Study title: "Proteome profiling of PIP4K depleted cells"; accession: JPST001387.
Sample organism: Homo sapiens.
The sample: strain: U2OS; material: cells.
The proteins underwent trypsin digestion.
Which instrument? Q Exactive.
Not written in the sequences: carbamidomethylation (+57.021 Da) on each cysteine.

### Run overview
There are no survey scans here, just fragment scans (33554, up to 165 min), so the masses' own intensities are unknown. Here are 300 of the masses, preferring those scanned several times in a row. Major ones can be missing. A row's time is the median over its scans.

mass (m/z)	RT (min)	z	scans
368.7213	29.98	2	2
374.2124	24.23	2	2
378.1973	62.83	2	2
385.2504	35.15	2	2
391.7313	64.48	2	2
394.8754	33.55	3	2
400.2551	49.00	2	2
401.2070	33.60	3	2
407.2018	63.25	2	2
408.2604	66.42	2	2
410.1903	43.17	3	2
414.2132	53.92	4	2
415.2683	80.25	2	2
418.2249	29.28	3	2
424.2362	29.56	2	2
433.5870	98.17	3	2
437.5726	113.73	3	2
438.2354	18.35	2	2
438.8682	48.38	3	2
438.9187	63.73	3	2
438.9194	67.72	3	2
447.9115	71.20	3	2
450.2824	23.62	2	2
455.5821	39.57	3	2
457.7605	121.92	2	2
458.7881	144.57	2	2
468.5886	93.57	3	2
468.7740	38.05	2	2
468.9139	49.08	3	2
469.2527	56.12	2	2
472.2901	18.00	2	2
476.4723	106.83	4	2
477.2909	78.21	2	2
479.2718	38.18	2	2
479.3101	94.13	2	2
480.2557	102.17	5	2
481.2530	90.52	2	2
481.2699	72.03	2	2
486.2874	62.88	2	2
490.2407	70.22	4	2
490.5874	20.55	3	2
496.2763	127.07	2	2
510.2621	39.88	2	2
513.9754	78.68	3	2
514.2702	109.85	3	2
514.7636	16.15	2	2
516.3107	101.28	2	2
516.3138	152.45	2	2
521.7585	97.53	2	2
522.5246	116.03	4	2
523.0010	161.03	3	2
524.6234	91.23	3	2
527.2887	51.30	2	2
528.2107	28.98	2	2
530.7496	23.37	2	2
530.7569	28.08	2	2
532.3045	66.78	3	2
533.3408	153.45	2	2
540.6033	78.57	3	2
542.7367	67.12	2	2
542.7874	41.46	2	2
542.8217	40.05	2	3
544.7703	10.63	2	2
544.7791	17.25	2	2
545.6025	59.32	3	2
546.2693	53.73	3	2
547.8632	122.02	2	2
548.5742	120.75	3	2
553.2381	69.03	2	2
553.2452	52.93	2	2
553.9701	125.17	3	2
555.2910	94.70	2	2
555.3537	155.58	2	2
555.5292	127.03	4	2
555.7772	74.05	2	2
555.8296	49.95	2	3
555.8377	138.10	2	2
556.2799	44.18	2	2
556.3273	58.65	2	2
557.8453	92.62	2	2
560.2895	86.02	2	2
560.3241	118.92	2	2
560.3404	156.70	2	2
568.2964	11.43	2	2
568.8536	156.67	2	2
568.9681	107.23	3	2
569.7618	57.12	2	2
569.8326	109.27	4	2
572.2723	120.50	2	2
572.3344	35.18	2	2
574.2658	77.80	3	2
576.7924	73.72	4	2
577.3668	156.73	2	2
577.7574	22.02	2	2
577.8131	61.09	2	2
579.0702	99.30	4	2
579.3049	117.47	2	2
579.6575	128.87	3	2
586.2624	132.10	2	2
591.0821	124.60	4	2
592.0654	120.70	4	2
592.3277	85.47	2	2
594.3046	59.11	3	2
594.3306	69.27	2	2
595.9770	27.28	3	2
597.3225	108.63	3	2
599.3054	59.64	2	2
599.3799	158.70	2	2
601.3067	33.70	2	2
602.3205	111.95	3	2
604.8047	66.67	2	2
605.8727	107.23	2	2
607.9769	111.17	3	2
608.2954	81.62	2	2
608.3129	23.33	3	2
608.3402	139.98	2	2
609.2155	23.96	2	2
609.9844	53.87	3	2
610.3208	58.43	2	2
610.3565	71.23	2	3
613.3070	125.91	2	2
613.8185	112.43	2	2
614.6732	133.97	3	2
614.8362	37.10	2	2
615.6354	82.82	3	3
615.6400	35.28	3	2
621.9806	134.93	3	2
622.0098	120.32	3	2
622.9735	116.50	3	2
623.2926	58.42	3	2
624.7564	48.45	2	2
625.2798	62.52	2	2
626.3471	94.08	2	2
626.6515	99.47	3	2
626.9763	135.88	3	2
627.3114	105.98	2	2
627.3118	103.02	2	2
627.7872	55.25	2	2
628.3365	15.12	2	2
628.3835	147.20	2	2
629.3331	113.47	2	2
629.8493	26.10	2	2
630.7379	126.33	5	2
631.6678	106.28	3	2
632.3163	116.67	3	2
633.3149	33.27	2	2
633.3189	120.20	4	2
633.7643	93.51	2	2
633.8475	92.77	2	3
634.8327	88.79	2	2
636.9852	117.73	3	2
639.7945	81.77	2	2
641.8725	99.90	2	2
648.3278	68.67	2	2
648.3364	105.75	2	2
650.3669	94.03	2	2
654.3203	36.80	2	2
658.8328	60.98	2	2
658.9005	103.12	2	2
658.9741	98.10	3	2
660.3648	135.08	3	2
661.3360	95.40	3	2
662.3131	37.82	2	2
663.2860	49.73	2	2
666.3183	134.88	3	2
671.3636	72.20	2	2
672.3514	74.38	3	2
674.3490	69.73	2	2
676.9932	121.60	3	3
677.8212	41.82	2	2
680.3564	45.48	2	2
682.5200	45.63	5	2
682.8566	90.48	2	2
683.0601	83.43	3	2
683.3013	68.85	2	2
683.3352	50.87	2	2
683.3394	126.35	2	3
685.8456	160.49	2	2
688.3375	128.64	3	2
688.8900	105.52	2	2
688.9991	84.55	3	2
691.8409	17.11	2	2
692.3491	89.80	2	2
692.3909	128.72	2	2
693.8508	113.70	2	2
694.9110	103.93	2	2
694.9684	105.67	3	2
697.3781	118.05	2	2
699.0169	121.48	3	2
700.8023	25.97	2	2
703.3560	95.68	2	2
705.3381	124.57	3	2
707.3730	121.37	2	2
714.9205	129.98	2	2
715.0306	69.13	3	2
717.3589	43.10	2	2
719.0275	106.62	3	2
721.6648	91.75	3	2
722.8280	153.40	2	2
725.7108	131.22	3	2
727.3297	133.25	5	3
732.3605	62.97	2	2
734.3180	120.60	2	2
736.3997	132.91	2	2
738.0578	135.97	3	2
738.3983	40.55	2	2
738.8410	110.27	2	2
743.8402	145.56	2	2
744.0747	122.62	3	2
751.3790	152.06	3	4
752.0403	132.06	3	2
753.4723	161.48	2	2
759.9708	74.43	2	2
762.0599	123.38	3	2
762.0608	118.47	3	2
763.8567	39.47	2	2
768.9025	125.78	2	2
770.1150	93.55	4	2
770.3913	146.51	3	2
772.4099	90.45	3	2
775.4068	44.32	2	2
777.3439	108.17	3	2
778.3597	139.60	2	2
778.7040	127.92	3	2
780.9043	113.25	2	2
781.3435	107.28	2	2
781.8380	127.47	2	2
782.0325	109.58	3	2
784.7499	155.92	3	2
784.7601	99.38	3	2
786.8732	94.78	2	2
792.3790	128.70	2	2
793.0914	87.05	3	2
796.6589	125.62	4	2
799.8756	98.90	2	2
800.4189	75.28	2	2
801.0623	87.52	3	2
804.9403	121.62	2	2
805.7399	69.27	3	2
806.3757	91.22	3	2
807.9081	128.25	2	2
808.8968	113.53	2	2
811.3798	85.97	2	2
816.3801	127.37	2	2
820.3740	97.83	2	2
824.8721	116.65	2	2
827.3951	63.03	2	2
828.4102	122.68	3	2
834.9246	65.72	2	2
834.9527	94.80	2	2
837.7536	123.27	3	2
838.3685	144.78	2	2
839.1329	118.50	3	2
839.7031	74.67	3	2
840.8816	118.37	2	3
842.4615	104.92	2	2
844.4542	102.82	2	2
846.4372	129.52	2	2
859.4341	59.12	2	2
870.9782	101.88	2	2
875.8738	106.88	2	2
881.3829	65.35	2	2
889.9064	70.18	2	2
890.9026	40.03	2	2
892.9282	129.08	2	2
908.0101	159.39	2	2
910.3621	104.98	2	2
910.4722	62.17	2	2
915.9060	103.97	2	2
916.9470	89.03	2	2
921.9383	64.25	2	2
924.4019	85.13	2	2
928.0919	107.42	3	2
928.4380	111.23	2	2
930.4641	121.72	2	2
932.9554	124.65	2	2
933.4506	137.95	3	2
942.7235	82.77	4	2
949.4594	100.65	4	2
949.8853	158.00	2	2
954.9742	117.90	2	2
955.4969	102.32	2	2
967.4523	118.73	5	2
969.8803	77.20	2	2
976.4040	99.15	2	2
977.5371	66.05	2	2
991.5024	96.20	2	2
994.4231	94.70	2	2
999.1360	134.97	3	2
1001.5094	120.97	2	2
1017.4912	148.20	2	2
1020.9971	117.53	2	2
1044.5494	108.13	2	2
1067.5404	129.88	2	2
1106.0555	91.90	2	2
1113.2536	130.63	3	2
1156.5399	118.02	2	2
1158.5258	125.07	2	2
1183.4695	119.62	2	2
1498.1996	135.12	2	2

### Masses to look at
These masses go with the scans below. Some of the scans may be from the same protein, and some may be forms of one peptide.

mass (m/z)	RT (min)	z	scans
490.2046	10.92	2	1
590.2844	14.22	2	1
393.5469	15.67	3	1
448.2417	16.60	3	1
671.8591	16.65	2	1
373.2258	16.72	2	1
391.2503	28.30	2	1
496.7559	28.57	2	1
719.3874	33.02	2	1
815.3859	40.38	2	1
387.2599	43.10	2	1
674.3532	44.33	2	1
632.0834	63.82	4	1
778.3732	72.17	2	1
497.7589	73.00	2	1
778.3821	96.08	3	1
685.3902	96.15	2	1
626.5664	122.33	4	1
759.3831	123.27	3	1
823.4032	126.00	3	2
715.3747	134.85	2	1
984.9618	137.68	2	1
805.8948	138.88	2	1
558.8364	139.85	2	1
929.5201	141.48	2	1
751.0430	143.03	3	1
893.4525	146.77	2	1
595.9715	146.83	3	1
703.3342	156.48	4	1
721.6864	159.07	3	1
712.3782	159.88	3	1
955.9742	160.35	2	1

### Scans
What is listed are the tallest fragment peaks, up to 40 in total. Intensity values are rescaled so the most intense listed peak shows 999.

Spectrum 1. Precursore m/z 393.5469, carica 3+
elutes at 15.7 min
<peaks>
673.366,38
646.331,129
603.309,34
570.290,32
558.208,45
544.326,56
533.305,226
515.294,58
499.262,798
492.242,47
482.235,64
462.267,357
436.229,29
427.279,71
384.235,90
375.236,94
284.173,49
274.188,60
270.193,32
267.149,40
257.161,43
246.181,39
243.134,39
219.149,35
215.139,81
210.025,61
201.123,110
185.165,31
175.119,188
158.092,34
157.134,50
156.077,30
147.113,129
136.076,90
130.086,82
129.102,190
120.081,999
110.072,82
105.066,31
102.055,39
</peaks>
Top candidate: RLNDFASTVR
Match confidence: 0.99
Protein: Cytochrome c oxidase subunit 5A, mitochondrial (COX5A, P20674)
Fragment assignments: y1 (175.119), y2 (274.188), y3 (375.236), y4 (462.267), y5 (533.305), b2 (270.193), b3 (384.235), b4 (499.262), b5 (646.331), y1-NH3 (158.092), y2-NH3 (257.161), y5-H2O (515.294), b4-NH3 (482.235), internal-TV (201.123), imm F (120.081)

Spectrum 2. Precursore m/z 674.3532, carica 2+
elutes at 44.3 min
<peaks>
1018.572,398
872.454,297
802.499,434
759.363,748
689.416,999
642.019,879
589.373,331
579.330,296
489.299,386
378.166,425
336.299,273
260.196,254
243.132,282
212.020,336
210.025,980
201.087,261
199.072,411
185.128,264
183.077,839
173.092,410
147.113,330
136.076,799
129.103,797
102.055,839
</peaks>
Top candidate: EAESELTVTQLK
Match confidence: 0.99
Protein: Kanadaptin (SLC4A1AP, Q9BWU0)
Fragment assignments: y1 (147.113), y2 (260.196), y4 (489.299), y6 (689.416), y7 (802.499), y9 (1018.572), b2 (201.087), y1-H2O (129.103), b2-H2O (183.077), a1 (102.055), a2 (173.092), internal-EL (243.132)

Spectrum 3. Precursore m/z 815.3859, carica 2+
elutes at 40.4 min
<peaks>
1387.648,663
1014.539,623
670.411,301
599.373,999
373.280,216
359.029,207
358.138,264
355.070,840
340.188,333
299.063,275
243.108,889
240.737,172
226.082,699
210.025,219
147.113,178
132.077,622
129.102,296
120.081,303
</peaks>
Top candidate: NQDEESQEAPELLK
Match confidence: 0.99
Protein: ATP-binding cassette sub-family F member 1 (ABCF1, Q8NE71)
Fragment assignments: y1 (147.113), y3 (373.280), y5 (599.373), y6 (670.411), y9 (1014.539), y12 (1387.648), b2 (243.108), b3 (358.138), y1-H2O (129.102), b2-NH3 (226.082), internal-PEL (340.188)

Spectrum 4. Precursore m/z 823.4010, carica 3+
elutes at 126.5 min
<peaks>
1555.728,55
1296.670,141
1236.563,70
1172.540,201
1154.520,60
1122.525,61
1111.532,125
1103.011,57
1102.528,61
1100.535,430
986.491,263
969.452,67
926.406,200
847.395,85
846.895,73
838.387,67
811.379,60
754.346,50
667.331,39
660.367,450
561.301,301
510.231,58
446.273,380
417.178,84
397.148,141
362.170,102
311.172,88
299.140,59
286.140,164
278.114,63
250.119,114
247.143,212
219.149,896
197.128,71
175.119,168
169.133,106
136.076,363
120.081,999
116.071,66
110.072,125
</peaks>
Top candidate: FVDGLMIHSGDPVNYYVDTAVR
Match confidence: 0.99
Protein: Small ribosomal subunit protein uS3 (RPS3, P23396)
Fragment assignments: y1 (175.119), y4 (446.273), y5 (561.301), y6 (660.367), y8 (986.491), y9 (1100.535), y11 (1296.670), y14 (1555.728), y15^2+ (846.895), y20^2+ (1111.532), b2 (247.143), b3 (362.170), b11 (1172.540), y15-NH3^2+ (838.387), y20-H2O^2+ (1102.528), y20-NH3^2+ (1103.011), b11-H2O (1154.520), a2 (219.149), internal-PV-CO (169.133), internal-PV (197.128), internal-NY-CO (250.119), internal-NY (278.114), internal-DGL (286.140), internal-PVN (311.172), internal-HSGD (397.148), internal-DGLM (417.178), imm H (110.072), imm F (120.081), imm Y (136.076), y15^2+ M+1 (847.395)

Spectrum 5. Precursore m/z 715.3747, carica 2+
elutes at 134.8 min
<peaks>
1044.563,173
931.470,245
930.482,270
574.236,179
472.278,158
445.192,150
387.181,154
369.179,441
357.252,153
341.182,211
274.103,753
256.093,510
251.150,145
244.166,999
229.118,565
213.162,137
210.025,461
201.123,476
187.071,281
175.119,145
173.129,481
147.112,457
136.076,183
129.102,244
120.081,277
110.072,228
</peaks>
Top candidate: ADSLLEDITDIPK
Match confidence: 0.99
Protein: Fermitin family homolog 1 (FERMT1, Q9BQL6)
Fragment assignments: y1 (147.112), y2 (244.166), y3 (357.252), y4 (472.278), y8 (930.482), b2 (187.071), b3 (274.103), b4 (387.181), y1-H2O (129.102), b3-H2O (256.093), b4-H2O (369.179), internal-SL-CO (173.129), internal-SL (201.123), internal-DI (229.118), internal-DITD (445.192)

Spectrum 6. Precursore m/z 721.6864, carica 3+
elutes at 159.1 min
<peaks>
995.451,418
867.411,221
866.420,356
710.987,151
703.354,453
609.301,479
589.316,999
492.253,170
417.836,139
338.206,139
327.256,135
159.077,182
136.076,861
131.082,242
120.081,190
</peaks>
Top candidate: SAATDIFSYLVEYNPSMVR
Match confidence: 0.90
Protein: Serine/threonine-protein phosphatase 4 regulatory subunit 3A (PPP4R3A, Q6IN85)
Fragment assignments: y4 (492.253), y5 (589.316), y6 (703.354), y7 (866.420), y8 (995.451), b2 (159.077), a2 (131.082), imm F (120.081), imm Y (136.076)

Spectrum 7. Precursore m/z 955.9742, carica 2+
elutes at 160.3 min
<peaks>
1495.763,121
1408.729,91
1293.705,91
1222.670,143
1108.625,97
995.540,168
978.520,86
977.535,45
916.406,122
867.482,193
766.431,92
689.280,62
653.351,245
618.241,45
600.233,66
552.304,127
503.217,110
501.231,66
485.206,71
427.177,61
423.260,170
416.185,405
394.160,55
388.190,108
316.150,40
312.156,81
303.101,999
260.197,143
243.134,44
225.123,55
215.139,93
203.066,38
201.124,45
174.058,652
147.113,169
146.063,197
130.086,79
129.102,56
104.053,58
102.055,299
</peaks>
Top candidate: (+42.01)-MELSDANLQTLTEYLK
Match confidence: 0.99
Protein: Exportin-2 (CSE1L, P55060)
Fragment assignments: y1 (147.113), y2 (260.197), y3 (423.260), y4 (552.304), y5 (653.351), y6 (766.431), y7 (867.482), y8 (995.540), y9 (1108.625), y10 (1222.670), y11 (1293.705), y12 (1408.729), y13 (1495.763), b1 (174.058), b2 (303.101), b3 (416.185), b4 (503.217), b5 (618.241), b6 (689.280), b8 (916.406), y1-H2O (129.102), y1-NH3 (130.086), y8-H2O (977.535), y8-NH3 (978.520), b4-H2O (485.206), b5-H2O (600.233), a1 (146.063), a3 (388.190), internal-LS (201.124), internal-SD (203.066), internal-TL (215.139), internal-EL-H2O (225.123), internal-EL (243.134), internal-LSD (316.150), internal-TEY (394.160), imm E (102.055), imm M (104.053)

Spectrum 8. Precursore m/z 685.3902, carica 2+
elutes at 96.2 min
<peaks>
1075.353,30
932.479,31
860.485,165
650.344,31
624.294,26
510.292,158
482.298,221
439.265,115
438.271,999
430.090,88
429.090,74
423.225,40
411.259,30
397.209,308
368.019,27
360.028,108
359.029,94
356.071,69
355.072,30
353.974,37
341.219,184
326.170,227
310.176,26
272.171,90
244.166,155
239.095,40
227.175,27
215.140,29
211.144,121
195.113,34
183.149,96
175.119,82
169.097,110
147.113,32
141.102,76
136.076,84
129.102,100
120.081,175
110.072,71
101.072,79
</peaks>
Top candidate: APLDIPIPDPPPK
Match confidence: 0.99
Protein: Proteasome activator complex subunit 2 (PSME2, Q9UL46)
Fragment assignments: y1 (147.113), y2 (244.166), y3 (341.219), y4 (438.271), y6 (650.344), y8 (860.485), b2 (169.097), b4 (397.209), b5 (510.292), y1-H2O (129.102), a2 (141.102), a5 (482.298), internal-PL-CO (183.149), internal-PP (195.113), internal-PL (211.144), internal-PLD (326.170), internal-PIPD (423.225)

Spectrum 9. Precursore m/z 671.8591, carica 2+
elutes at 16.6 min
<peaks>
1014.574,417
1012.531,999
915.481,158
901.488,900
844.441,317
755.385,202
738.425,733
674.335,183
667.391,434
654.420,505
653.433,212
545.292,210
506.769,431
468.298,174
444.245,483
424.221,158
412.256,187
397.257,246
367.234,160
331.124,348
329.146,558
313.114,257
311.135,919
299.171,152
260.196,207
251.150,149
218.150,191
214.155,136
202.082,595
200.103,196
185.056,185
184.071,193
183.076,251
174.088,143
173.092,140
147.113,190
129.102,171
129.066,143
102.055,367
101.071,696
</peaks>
Top candidate: EAQLYAAQAHLK
Match confidence: 0.99
Protein: Nuclear autoantigenic sperm protein (NASP, P49321)
Fragment assignments: y1 (147.113), y2 (260.196), y3 (397.257), y6 (667.391), y7 (738.425), y8 (901.488), y9 (1014.574), b3 (329.146), y1-H2O (129.102), b2-H2O (183.076), b3-H2O (311.135), b4-H2O (424.221), a1 (102.055), a2 (173.092), internal-AQ (200.103), internal-HL (251.150), imm Q (101.071)
Looks chimeric with: NSEPAGLETPEAK (2+), giving b2 (202.082), y2 (218.150), b3 (331.124), y4 (444.245), y5 (545.292), y6 (674.335), y8 (844.441), y9 (915.481), y10 (1012.531)

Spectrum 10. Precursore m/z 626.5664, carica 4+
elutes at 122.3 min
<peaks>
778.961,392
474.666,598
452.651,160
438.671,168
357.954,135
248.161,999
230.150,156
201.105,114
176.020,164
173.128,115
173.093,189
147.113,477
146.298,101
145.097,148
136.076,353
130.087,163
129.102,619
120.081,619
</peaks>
Top candidate: no peptide assigned

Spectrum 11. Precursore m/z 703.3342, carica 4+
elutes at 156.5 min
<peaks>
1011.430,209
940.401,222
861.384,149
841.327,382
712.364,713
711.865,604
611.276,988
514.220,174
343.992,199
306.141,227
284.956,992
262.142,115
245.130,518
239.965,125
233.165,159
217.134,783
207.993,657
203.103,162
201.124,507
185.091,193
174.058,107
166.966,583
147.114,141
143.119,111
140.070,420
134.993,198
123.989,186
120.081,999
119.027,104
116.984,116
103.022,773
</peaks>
Top candidate: ETPFLEVITHELQDFAVDDPHDDK
Match confidence: 0.90
Protein: Ribosome quality control complex subunit NEMF (NEMF, O60524)
Fragment assignments: y1 (147.114), y2 (262.142), y4 (514.220), y5 (611.276), y5^2+ (306.141), y7 (841.327), y8 (940.401), y9 (1011.430), a2 (203.103), imm F (120.081)

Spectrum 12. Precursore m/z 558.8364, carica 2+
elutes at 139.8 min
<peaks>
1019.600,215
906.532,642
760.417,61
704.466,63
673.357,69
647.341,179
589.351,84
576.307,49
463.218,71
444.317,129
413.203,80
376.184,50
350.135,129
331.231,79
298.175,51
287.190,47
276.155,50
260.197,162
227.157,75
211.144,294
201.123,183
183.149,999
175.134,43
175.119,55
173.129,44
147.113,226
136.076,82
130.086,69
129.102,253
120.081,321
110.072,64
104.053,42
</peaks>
Top candidate: PLSDFILALK
Match confidence: 0.99
Protein: Mitochondrial chaperone BCS1 (BCS1L, Q9Y276)
Fragment assignments: y1 (147.113), y2 (260.197), y3 (331.231), y4 (444.317), y6 (704.466), y8 (906.532), y9 (1019.600), b2 (211.144), b3 (298.175), b4 (413.203), b6 (673.357), y1-H2O (129.102), y1-NH3 (130.086), a2 (183.149), internal-LS-CO (173.129), internal-LS (201.123), internal-SDF (350.135), internal-DFI (376.184), internal-LSDF (463.218), imm F (120.081)

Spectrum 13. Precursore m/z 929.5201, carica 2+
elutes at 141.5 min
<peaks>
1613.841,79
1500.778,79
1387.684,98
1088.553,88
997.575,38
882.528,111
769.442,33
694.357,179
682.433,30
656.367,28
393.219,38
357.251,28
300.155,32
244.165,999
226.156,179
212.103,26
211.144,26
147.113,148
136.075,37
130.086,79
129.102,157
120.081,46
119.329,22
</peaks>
Top candidate: RLLVAESCGALAPYLPK
Match confidence: 0.90
Protein: RAB11-binding protein RELCH (RELCH, Q9P260)
Fragment assignments: y1 (147.113), y2 (244.165), y3 (357.251), b6 (682.433), b7 (769.442), y1-H2O (129.102), y1-NH3 (130.086), y2-H2O (226.156), internal-LP (211.144), internal-VAE (300.155), imm Y (136.075)

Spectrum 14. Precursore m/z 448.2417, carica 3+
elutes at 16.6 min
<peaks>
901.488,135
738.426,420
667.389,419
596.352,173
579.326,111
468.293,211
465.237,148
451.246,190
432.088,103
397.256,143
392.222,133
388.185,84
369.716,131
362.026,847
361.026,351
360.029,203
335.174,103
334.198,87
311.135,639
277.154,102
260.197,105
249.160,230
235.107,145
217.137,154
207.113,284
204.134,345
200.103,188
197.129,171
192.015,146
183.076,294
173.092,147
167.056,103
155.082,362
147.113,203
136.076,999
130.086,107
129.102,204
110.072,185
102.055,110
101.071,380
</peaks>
The same neutral mass as scan 9, in a different charge state and at about the same time. Recurring here: that scan's y1, y2, y3, y6, y7 and y8.
Top candidate: EAQLYAAQAHLK
Match confidence: 0.99
Protein: Nuclear autoantigenic sperm protein (NASP, P49321)
Fragment assignments: y1 (147.113), y2 (260.197), y3 (397.256), y4 (468.293), y5 (596.352), y6 (667.389), y6^2+ (334.198), y7 (738.426), y7^2+ (369.716), y8 (901.488), y8^2+ (451.246), y1-H2O (129.102), y1-NH3 (130.086), y5-NH3 (579.326), b2-H2O (183.076), b3-H2O (311.135), a1 (102.055), a2 (173.092), internal-AQ (200.103), internal-YA-CO (207.113), internal-YA (235.107), internal-LY-CO (249.160), internal-LY (277.154), imm Q (101.071), imm H (110.072), imm Y (136.076)

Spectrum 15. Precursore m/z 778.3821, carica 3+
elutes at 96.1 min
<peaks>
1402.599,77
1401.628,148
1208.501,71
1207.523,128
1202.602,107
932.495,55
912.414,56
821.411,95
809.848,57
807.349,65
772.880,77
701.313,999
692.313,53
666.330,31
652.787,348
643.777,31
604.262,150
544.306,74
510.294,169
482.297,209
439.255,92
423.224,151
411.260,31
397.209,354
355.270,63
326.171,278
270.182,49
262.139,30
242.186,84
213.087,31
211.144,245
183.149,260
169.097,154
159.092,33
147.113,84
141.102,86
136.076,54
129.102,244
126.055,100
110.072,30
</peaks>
Relative to scan 8, the neutral mass is about 963.36 Da heavier. The peaks in common include scan 8's b2, b4, b5 and y1. Shifted by that mass: that scan's y2 to 1207.523 (y10 here), y4 to 1401.628 (y12 here).
Top candidate: APLDIPIPDPPPKDDEMETDK
Match confidence: 0.90
Protein: Proteasome activator complex subunit 2 (PSME2, Q9UL46)
Fragment assignments: y1 (147.113), y2 (262.139), y10 (1207.523), y10^2+ (604.262), y11^2+ (652.787), y12 (1401.628), y12^2+ (701.313), y14^2+ (807.349), y16^2+ (912.414), b2 (169.097), b4 (397.209), b5 (510.294), b9 (932.495), y1-H2O (129.102), y11-H2O^2+ (643.777), y12-H2O^2+ (692.313), a2 (141.102), a5 (482.297), internal-PL-CO (183.149), internal-PL (211.144), internal-PD (213.087), internal-PLD (326.171), internal-PIPD (423.224), internal-PLDI (439.255)

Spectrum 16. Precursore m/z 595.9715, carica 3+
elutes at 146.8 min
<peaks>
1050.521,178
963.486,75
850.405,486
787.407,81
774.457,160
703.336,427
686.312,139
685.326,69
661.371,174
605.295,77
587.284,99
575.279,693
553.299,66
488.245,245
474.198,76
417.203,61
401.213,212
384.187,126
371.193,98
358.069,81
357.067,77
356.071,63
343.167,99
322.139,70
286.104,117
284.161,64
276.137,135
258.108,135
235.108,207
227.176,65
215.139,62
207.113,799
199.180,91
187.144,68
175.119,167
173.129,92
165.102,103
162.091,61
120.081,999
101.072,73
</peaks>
Top candidate: SFSSTLLSIFQSSPER
Match confidence: 0.50
Also possible: SFSSTLLSLFQSSPER [0.50]
I/L variants: identical fragment masses.
Protein: Melanoma-associated antigen C1 (MAGEC1, O60732)
Fragment assignments under the best match: y1 (175.119), y3 (401.213), y4 (488.245), y5 (575.279), y6 (703.336), y7 (850.405), y8 (963.486), y9 (1050.521), b2 (235.108), b3 (322.139), y3-NH3 (384.187), y6-H2O (685.326), y6-NH3 (686.312), y6-H2O^2+ (343.167), b6-H2O (605.295), a2 (207.113), internal-TL-CO (187.144), internal-LL-CO (199.180), internal-TL (215.139), internal-LL (227.176), imm Q (101.072), imm F (120.081)

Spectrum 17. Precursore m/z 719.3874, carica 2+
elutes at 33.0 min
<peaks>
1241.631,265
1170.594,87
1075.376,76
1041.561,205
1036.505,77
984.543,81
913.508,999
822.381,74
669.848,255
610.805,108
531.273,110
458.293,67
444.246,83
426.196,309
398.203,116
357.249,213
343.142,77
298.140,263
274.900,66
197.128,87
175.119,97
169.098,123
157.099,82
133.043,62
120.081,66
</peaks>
Top candidate: VPAEGAPTAAVAEVR
Match confidence: 0.99
Protein: RNA polymerase II subunit A C-terminal domain phosphatase (CTDP1, Q9Y5B0)
Fragment assignments: y1 (175.119), y9 (913.508), y10 (984.543), y11 (1041.561), y12 (1170.594), y13 (1241.631), y14^2+ (669.848), b2 (197.128), internal-PA (169.098), internal-PAE (298.140), internal-PAEGA (426.196)

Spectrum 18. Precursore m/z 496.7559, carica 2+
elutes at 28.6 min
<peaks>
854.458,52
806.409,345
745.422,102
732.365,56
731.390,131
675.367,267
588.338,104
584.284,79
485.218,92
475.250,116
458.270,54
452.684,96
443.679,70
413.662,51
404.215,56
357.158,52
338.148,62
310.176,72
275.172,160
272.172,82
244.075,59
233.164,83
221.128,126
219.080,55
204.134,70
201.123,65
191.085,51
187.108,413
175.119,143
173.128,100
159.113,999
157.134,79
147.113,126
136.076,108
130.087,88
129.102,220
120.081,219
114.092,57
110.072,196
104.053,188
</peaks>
Top candidate: SVMSLAEAGK
Match confidence: 0.99
Protein: Calretinin (CALB2, P22676)
Fragment assignments: y1 (147.113), y2 (204.134), y3 (275.172), y4 (404.215), y5 (475.250), y6 (588.338), y7 (675.367), y8 (806.409), b2 (187.108), y1-H2O (129.102), y1-NH3 (130.087), a2 (159.113), internal-SL-CO (173.128), internal-MS-CO (191.085), internal-SL (201.123), internal-MS (219.080), imm M (104.053)

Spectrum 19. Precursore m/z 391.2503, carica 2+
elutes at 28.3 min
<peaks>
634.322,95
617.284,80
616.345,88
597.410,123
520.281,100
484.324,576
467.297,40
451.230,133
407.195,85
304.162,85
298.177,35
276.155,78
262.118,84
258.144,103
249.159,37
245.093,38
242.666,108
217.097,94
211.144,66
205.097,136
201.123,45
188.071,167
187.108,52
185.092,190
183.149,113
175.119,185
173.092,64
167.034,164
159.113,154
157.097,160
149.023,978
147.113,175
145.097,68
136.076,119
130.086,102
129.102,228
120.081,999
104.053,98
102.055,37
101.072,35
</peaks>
Top candidate: SPLPIVR
Match confidence: 0.95
Protein: Condensin complex subunit 1 (NCAPD2, Q15021)
Fragment assignments: y1 (175.119), y4 (484.324), y4^2+ (242.666), y5 (597.410), b2 (185.092), b3 (298.177), y4-NH3 (467.297), a2 (157.097)

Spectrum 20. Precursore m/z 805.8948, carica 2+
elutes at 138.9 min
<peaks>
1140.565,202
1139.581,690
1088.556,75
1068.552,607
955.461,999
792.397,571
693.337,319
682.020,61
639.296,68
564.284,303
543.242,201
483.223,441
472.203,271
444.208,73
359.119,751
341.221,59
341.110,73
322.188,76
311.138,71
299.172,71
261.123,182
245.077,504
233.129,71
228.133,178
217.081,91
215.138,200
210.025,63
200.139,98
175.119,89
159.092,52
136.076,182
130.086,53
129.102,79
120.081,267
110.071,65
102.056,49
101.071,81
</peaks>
Top candidate: DENLALYVENQFR
Match confidence: 0.99
Protein: Transferrin receptor protein 1 (TFRC, P02786)
Fragment assignments: y1 (175.119), y2 (322.188), y4 (564.284), y5 (693.337), y6 (792.397), y7 (955.461), y8 (1068.552), y9 (1139.581), b2 (245.077), b3 (359.119), b4 (472.203), b5 (543.242), b3-H2O (341.110), b6-NH3 (639.296), a2 (217.081), a4 (444.208), internal-NL-CO (200.139), internal-NL (228.133), internal-NLA (299.172), imm Q (101.071), imm E (102.056), imm F (120.081), imm Y (136.076)

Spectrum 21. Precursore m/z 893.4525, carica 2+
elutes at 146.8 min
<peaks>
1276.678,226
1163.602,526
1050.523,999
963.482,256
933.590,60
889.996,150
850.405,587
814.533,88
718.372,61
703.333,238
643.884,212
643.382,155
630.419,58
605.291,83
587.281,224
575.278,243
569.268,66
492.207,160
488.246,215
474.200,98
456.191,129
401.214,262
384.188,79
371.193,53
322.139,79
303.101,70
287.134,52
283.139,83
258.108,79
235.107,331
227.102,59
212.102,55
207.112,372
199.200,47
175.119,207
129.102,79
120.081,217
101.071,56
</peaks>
Top candidate: SFSSTLLSIFQSSPER
Match confidence: 0.50
Also possible: SFSSTLLSLFQSSPER [0.50]
I/L variants: identical fragment masses.
Protein: Melanoma-associated antigen C1 (MAGEC1, O60732)
Fragment assignments under the best match: y1 (175.119), y3 (401.214), y4 (488.246), y5 (575.278), y6 (703.333), y7 (850.405), y8 (963.482), y9 (1050.523), y10 (1163.602), y11 (1276.678), b2 (235.107), b3 (322.139), y2-NH3 (287.134), y3-NH3 (384.188), b5-H2O (492.207), b6-H2O (605.291), b7-H2O (718.372), a2 (207.112), internal-PE (227.102), imm Q (101.071), imm F (120.081)

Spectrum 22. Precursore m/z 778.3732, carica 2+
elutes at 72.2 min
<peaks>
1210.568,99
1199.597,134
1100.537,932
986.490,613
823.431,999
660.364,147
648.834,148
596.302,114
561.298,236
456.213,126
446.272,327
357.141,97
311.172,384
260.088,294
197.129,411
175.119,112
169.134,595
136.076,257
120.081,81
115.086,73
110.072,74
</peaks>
Compared with scan 4, this peptide measures about 912.45 Da lighter. The peaks in common include scan 4's y1, y4, y5, y6, y8 and y9. Moved by the same mass: scan 4's b11 to 260.088 (b3 here).
Top candidate: SGDPVNYYVDTAVR
Match confidence: 0.99
Protein: Small ribosomal subunit protein uS3 (RPS3, P23396)
Fragment assignments: y1 (175.119), y4 (446.272), y5 (561.298), y6 (660.364), y7 (823.431), y8 (986.490), y9 (1100.537), y10 (1199.597), y11^2+ (648.834), b3 (260.088), b4 (357.141), b5 (456.213), internal-PV-CO (169.134), internal-PV (197.129), internal-PVN (311.172), imm Y (136.076)

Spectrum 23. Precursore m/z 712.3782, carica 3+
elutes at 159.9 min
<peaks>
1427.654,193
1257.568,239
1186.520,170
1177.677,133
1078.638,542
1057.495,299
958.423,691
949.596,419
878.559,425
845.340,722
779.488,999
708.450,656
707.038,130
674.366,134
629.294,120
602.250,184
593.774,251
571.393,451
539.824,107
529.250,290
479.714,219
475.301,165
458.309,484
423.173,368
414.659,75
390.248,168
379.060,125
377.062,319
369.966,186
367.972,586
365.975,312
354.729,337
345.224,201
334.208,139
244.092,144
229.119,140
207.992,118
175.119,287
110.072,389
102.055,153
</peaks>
Top candidate: LNYSDHDVIKWVRYIGR picked at isotope +1
Match confidence: 0.25
Protein: AP-2 complex subunit mu (AP2M1, Q96CW1), if the peptide is right
Fragment assignments: y1 (175.119), y3 (345.224), b7 (845.340), b7^2+ (423.173), b9 (1057.495), b9^2+ (529.250), b7-NH3^2+ (414.659), imm H (110.072)

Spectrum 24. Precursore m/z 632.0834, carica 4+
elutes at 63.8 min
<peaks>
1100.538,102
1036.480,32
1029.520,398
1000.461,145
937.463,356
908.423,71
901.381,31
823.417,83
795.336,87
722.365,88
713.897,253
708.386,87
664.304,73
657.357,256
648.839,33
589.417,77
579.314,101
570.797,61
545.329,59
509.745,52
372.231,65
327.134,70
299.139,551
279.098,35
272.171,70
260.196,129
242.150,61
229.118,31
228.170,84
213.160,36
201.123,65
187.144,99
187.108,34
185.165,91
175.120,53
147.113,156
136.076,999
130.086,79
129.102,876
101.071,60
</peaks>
Top candidate: VKETTYYDVLGVKPNATQEELK
Match confidence: 0.90
Protein: DnaJ homolog subfamily A member 1 (DNAJA1, P31689)
Fragment assignments: y1 (147.113), y2 (260.196), y9 (1029.520), y10^2+ (579.314), y12^2+ (657.357), y13^2+ (713.897), b2 (228.170), b6 (722.365), b8 (1000.461), y1-H2O (129.102), y1-NH3 (130.086), y10-NH3^2+ (570.797), y12-NH3^2+ (648.839), internal-VL-CO (185.165), internal-VL (213.160), internal-YD (279.098), internal-YY-CO (299.139), internal-YY (327.134), imm Q (101.071), imm Y (136.076)

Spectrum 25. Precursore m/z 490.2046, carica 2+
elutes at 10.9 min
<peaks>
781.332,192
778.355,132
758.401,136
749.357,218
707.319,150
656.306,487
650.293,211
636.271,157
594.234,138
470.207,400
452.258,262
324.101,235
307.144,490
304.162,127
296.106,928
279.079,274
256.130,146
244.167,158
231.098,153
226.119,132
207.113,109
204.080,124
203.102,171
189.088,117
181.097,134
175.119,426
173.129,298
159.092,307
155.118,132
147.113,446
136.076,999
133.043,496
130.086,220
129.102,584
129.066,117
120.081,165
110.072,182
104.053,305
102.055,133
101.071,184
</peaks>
Top candidate: CYSVYCK
Match confidence: 0.98
Protein: Hydroxymethylglutaryl-CoA synthase, cytoplasmic (HMGCS1, Q01581)
Fragment assignments: y1 (147.113), y2 (307.144), y3 (470.207), y5 (656.306), b2 (324.101), y1-H2O (129.102), y1-NH3 (130.086), a1 (133.043), a2 (296.106), imm Y (136.076)

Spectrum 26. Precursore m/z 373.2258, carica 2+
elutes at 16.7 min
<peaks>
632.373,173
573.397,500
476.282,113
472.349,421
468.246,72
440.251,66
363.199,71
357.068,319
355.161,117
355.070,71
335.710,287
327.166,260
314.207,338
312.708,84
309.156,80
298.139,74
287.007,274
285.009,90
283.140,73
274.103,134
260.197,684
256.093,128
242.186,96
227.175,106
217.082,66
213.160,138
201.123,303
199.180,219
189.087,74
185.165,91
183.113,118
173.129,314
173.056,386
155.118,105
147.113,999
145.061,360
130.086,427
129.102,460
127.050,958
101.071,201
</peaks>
Top candidate: GDTVLLK
Match confidence: 0.95
Protein: Transitional endoplasmic reticulum ATPase (VCP, P55072) (or a close relative)
Fragment assignments: y1 (147.113), y2 (260.197), y4 (472.349), y5 (573.397), b2 (173.056), b3 (274.103), y1-H2O (129.102), y1-NH3 (130.086), y2-H2O (242.186), y6-H2O^2+ (335.710), b3-H2O (256.093), b4-H2O (355.161), b5-H2O (468.246), a2 (145.061), internal-TV-CO (173.129), internal-TV-H2O (183.113), internal-VL-CO (185.165), internal-DT-CO (189.087), internal-LL-CO (199.180), internal-TV (201.123), internal-VL (213.160), internal-DT (217.082), internal-LL (227.175), internal-TVL (314.207)

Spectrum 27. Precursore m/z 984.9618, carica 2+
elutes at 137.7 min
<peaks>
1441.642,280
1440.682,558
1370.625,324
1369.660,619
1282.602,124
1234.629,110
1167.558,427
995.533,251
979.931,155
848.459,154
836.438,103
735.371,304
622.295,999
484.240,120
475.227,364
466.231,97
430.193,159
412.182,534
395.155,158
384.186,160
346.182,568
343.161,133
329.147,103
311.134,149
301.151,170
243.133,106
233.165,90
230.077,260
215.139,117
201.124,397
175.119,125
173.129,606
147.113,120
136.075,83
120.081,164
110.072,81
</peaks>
Top candidate: SLGGDVASDGDFLIFEGNR
Match confidence: 0.90
Protein: Transcription elongation factor SPT5 (SUPT5H, O00267)
Fragment assignments: y1 (175.119), y3 (346.182), y4 (475.227), y5 (622.295), y6 (735.371), y7 (848.459), y8 (995.533), y10 (1167.558), y11 (1282.602), y12 (1369.660), y13 (1440.682), b2 (201.124), b5 (430.193), b5-H2O (412.182), a2 (173.129), internal-GGD (230.077), internal-GGDV (329.147), internal-LGGD (343.161), imm F (120.081)

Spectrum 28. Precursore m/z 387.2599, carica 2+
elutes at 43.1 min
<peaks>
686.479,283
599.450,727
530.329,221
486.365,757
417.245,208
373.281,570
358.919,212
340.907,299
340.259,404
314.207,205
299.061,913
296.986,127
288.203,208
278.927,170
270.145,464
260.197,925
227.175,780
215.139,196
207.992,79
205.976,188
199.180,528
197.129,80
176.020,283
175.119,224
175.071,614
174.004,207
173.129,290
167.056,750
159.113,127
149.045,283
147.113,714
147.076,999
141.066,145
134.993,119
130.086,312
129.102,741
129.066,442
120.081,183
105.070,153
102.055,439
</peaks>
Top candidate: SSLIILK
Match confidence: 0.90
Also possible: SSILIIK [0.05]
I/L variants: identical fragment masses.
Protein: Proteasome subunit alpha type-5 (PSMA5, P28066) (or a close relative)
Fragment assignments under the best match: y1 (147.113), y2 (260.197), y3 (373.281), y4 (486.365), y5 (599.450), y6 (686.479), b2 (175.071), y1-H2O (129.102), y1-NH3 (130.086), b3-H2O (270.145), a2 (147.076), internal-LI-CO (199.180), internal-LI (227.175), internal-SLI (314.207), internal-LII (340.259)

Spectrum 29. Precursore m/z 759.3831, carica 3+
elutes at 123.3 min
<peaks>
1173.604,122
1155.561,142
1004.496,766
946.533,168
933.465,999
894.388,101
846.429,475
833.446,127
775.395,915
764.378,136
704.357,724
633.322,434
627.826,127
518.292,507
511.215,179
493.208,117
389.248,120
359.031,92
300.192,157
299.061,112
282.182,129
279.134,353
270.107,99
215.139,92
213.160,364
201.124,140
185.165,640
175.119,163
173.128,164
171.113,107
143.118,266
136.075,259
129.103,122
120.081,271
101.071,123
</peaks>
Top candidate: VLSLTMSPDGATVASAAADETLR
Match confidence: 0.99
Protein: Cell division cycle protein 20 homolog (CDC20, Q12834)
Fragment assignments: y1 (175.119), y3 (389.248), y4 (518.292), y5 (633.322), y6 (704.357), y7 (775.395), y8 (846.429), y9 (933.465), y10 (1004.496), b2 (213.160), b3 (300.192), b3-H2O (282.182), b12-H2O (1155.561), a2 (185.165), internal-VA-CO (143.118), internal-VA (171.113), internal-LS-CO (173.128), internal-LS (201.124), internal-LT (215.139), internal-PDG (270.107)

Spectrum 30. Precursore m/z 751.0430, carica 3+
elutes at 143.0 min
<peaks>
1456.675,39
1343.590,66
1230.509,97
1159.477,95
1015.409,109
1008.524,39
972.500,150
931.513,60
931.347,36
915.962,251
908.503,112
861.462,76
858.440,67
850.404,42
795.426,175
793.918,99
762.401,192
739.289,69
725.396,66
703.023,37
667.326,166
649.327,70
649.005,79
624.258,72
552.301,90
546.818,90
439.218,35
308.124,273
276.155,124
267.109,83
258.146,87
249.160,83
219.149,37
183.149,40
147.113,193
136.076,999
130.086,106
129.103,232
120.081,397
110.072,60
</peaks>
Top candidate: SGYIDEHELDALLKDLYEK
Match confidence: 0.99
Protein: Calretinin (CALB2, P22676)
Fragment assignments: y1 (147.113), y2 (276.155), y3 (439.218), y4 (552.301), y5 (667.326), y6 (795.426), y7 (908.503), y9^2+ (546.818), y12^2+ (725.396), y13^2+ (793.918), y14^2+ (858.440), y15^2+ (915.962), y16^2+ (972.500), y17^3+ (703.023), b3 (308.124), b10 (1159.477), b11 (1230.509), b12 (1343.590), b13 (1456.675), b15^2+ (850.404), y1-H2O (129.103), y1-NH3 (130.086), y2-H2O (258.146), y5-H2O (649.327), internal-EH (267.109), imm H (110.072), imm Y (136.076)

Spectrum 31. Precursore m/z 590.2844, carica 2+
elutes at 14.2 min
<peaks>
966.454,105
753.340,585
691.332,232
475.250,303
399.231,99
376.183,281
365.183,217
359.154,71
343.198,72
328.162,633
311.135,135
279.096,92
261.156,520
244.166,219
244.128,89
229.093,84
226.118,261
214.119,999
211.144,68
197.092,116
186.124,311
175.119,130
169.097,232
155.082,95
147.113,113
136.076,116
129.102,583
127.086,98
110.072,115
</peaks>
Top candidate: VNNVYDVDNK
Match confidence: 0.99
Protein: Ribosome quality control complex subunit NEMF (NEMF, O60524)
Fragment assignments: y1 (147.113), y2 (261.156), y3 (376.183), y4 (475.250), y6 (753.340), y8 (966.454), b2 (214.119), b3 (328.162), y1-H2O (129.102), y2-NH3 (244.128), y3-NH3 (359.154), b2-NH3 (197.092), b3-NH3 (311.135), a2 (186.124), internal-NN (229.093), internal-YD (279.096), imm Y (136.076)

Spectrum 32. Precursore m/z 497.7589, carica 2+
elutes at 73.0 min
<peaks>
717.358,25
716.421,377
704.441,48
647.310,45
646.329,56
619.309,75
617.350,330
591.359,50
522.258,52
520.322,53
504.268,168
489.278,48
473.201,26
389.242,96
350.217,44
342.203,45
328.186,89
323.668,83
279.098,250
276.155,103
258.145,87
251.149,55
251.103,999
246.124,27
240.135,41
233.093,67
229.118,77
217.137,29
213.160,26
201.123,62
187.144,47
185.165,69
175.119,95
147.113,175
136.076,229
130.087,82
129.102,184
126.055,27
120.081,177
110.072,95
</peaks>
Top candidate: DYVIDLEK
Match confidence: 0.99
Protein: DNA replication complex GINS protein SLD5 (GINS4, Q9BRT9)
Fragment assignments: y1 (147.113), y2 (276.155), y3 (389.242), y4 (504.268), y5 (617.350), y6 (716.421), b2 (279.098), y1-H2O (129.102), y1-NH3 (130.087), y2-H2O (258.145), a2 (251.103), internal-VI-CO (185.165), internal-ID-CO (201.123), internal-VI (213.160), internal-ID (229.118), internal-VID (328.186), internal-IDL (342.203), imm Y (136.076)

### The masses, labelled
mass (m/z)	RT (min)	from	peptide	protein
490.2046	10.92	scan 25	CYSVYCK	HMGCS1
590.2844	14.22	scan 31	VNNVYDVDNK	NEMF
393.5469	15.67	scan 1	RLNDFASTVR	COX5A
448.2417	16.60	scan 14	EAQLYAAQAHLK	NASP
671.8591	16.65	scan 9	EAQLYAAQAHLK	NASP
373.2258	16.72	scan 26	GDTVLLK	VCP (or a close relative)
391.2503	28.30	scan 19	SPLPIVR	NCAPD2
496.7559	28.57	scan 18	SVMSLAEAGK	CALB2
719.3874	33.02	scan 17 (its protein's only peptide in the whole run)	VPAEGAPTAAVAEVR	CTDP1 (rests on one peptide)
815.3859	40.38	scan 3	NQDEESQEAPELLK	ABCF1
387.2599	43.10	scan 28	SSLIILK	PSMA5 (or a close relative)
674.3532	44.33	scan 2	EAESELTVTQLK	SLC4A1AP
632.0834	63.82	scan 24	VKETTYYDVLGVKPNATQEELK	DNAJA1
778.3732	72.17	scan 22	SGDPVNYYVDTAVR	RPS3
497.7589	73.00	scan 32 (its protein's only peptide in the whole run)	DYVIDLEK	GINS4 (rests on one peptide)
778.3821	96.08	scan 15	APLDIPIPDPPPKDDEMETDK	PSME2
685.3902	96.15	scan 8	APLDIPIPDPPPK	PSME2
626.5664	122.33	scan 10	unassigned	-
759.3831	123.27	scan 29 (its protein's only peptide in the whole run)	VLSLTMSPDGATVASAAADETLR	CDC20 (rests on one peptide)
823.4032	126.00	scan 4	FVDGLMIHSGDPVNYYVDTAVR	RPS3
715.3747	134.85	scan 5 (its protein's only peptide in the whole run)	ADSLLEDITDIPK	FERMT1 (rests on one peptide)
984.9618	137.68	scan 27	SLGGDVASDGDFLIFEGNR	SUPT5H
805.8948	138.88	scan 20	DENLALYVENQFR	TFRC
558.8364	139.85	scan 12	PLSDFILALK	BCS1L
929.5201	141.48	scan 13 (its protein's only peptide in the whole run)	RLLVAESCGALAPYLPK	RELCH (rests on one peptide)
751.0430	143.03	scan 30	SGYIDEHELDALLKDLYEK	CALB2
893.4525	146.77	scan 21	SFSSTLLSIFQSSPER (I or L uncertain)	MAGEC1
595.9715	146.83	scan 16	SFSSTLLSIFQSSPER (I or L uncertain)	MAGEC1
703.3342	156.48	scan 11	ETPFLEVITHELQDFAVDDPHDDK	NEMF
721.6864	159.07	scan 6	SAATDIFSYLVEYNPSMVR	PPP4R3A
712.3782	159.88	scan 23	LNYSDHDVIKWVRYIGR picked at isotope +1 (only a guess)	AP2M1, if the peptide is right
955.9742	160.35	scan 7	(+42.01)-MELSDANLQTLTEYLK	CSE1L

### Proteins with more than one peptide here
- Scans 4 and 22: 2 peptides of Small ribosomal subunit protein uS3 (RPS3, P23396). These scans cover residues 152-173 of its 243 residues.
- Scans 8 and 15: 2 peptides of Proteasome activator complex subunit 2 (PSME2, Q9UL46). These scans cover residues 62-82 of its 239 residues.
- Scans 11 and 31: 2 peptides of Ribosome quality control complex subunit NEMF (NEMF, O60524). These scans cover residues 26-35 and 942-965 of its 1076 residues.
- Scans 18 and 30: 2 peptides of Calretinin (CALB2, P22676). These scans cover residues 212-230 and 246-255 of its 271 residues.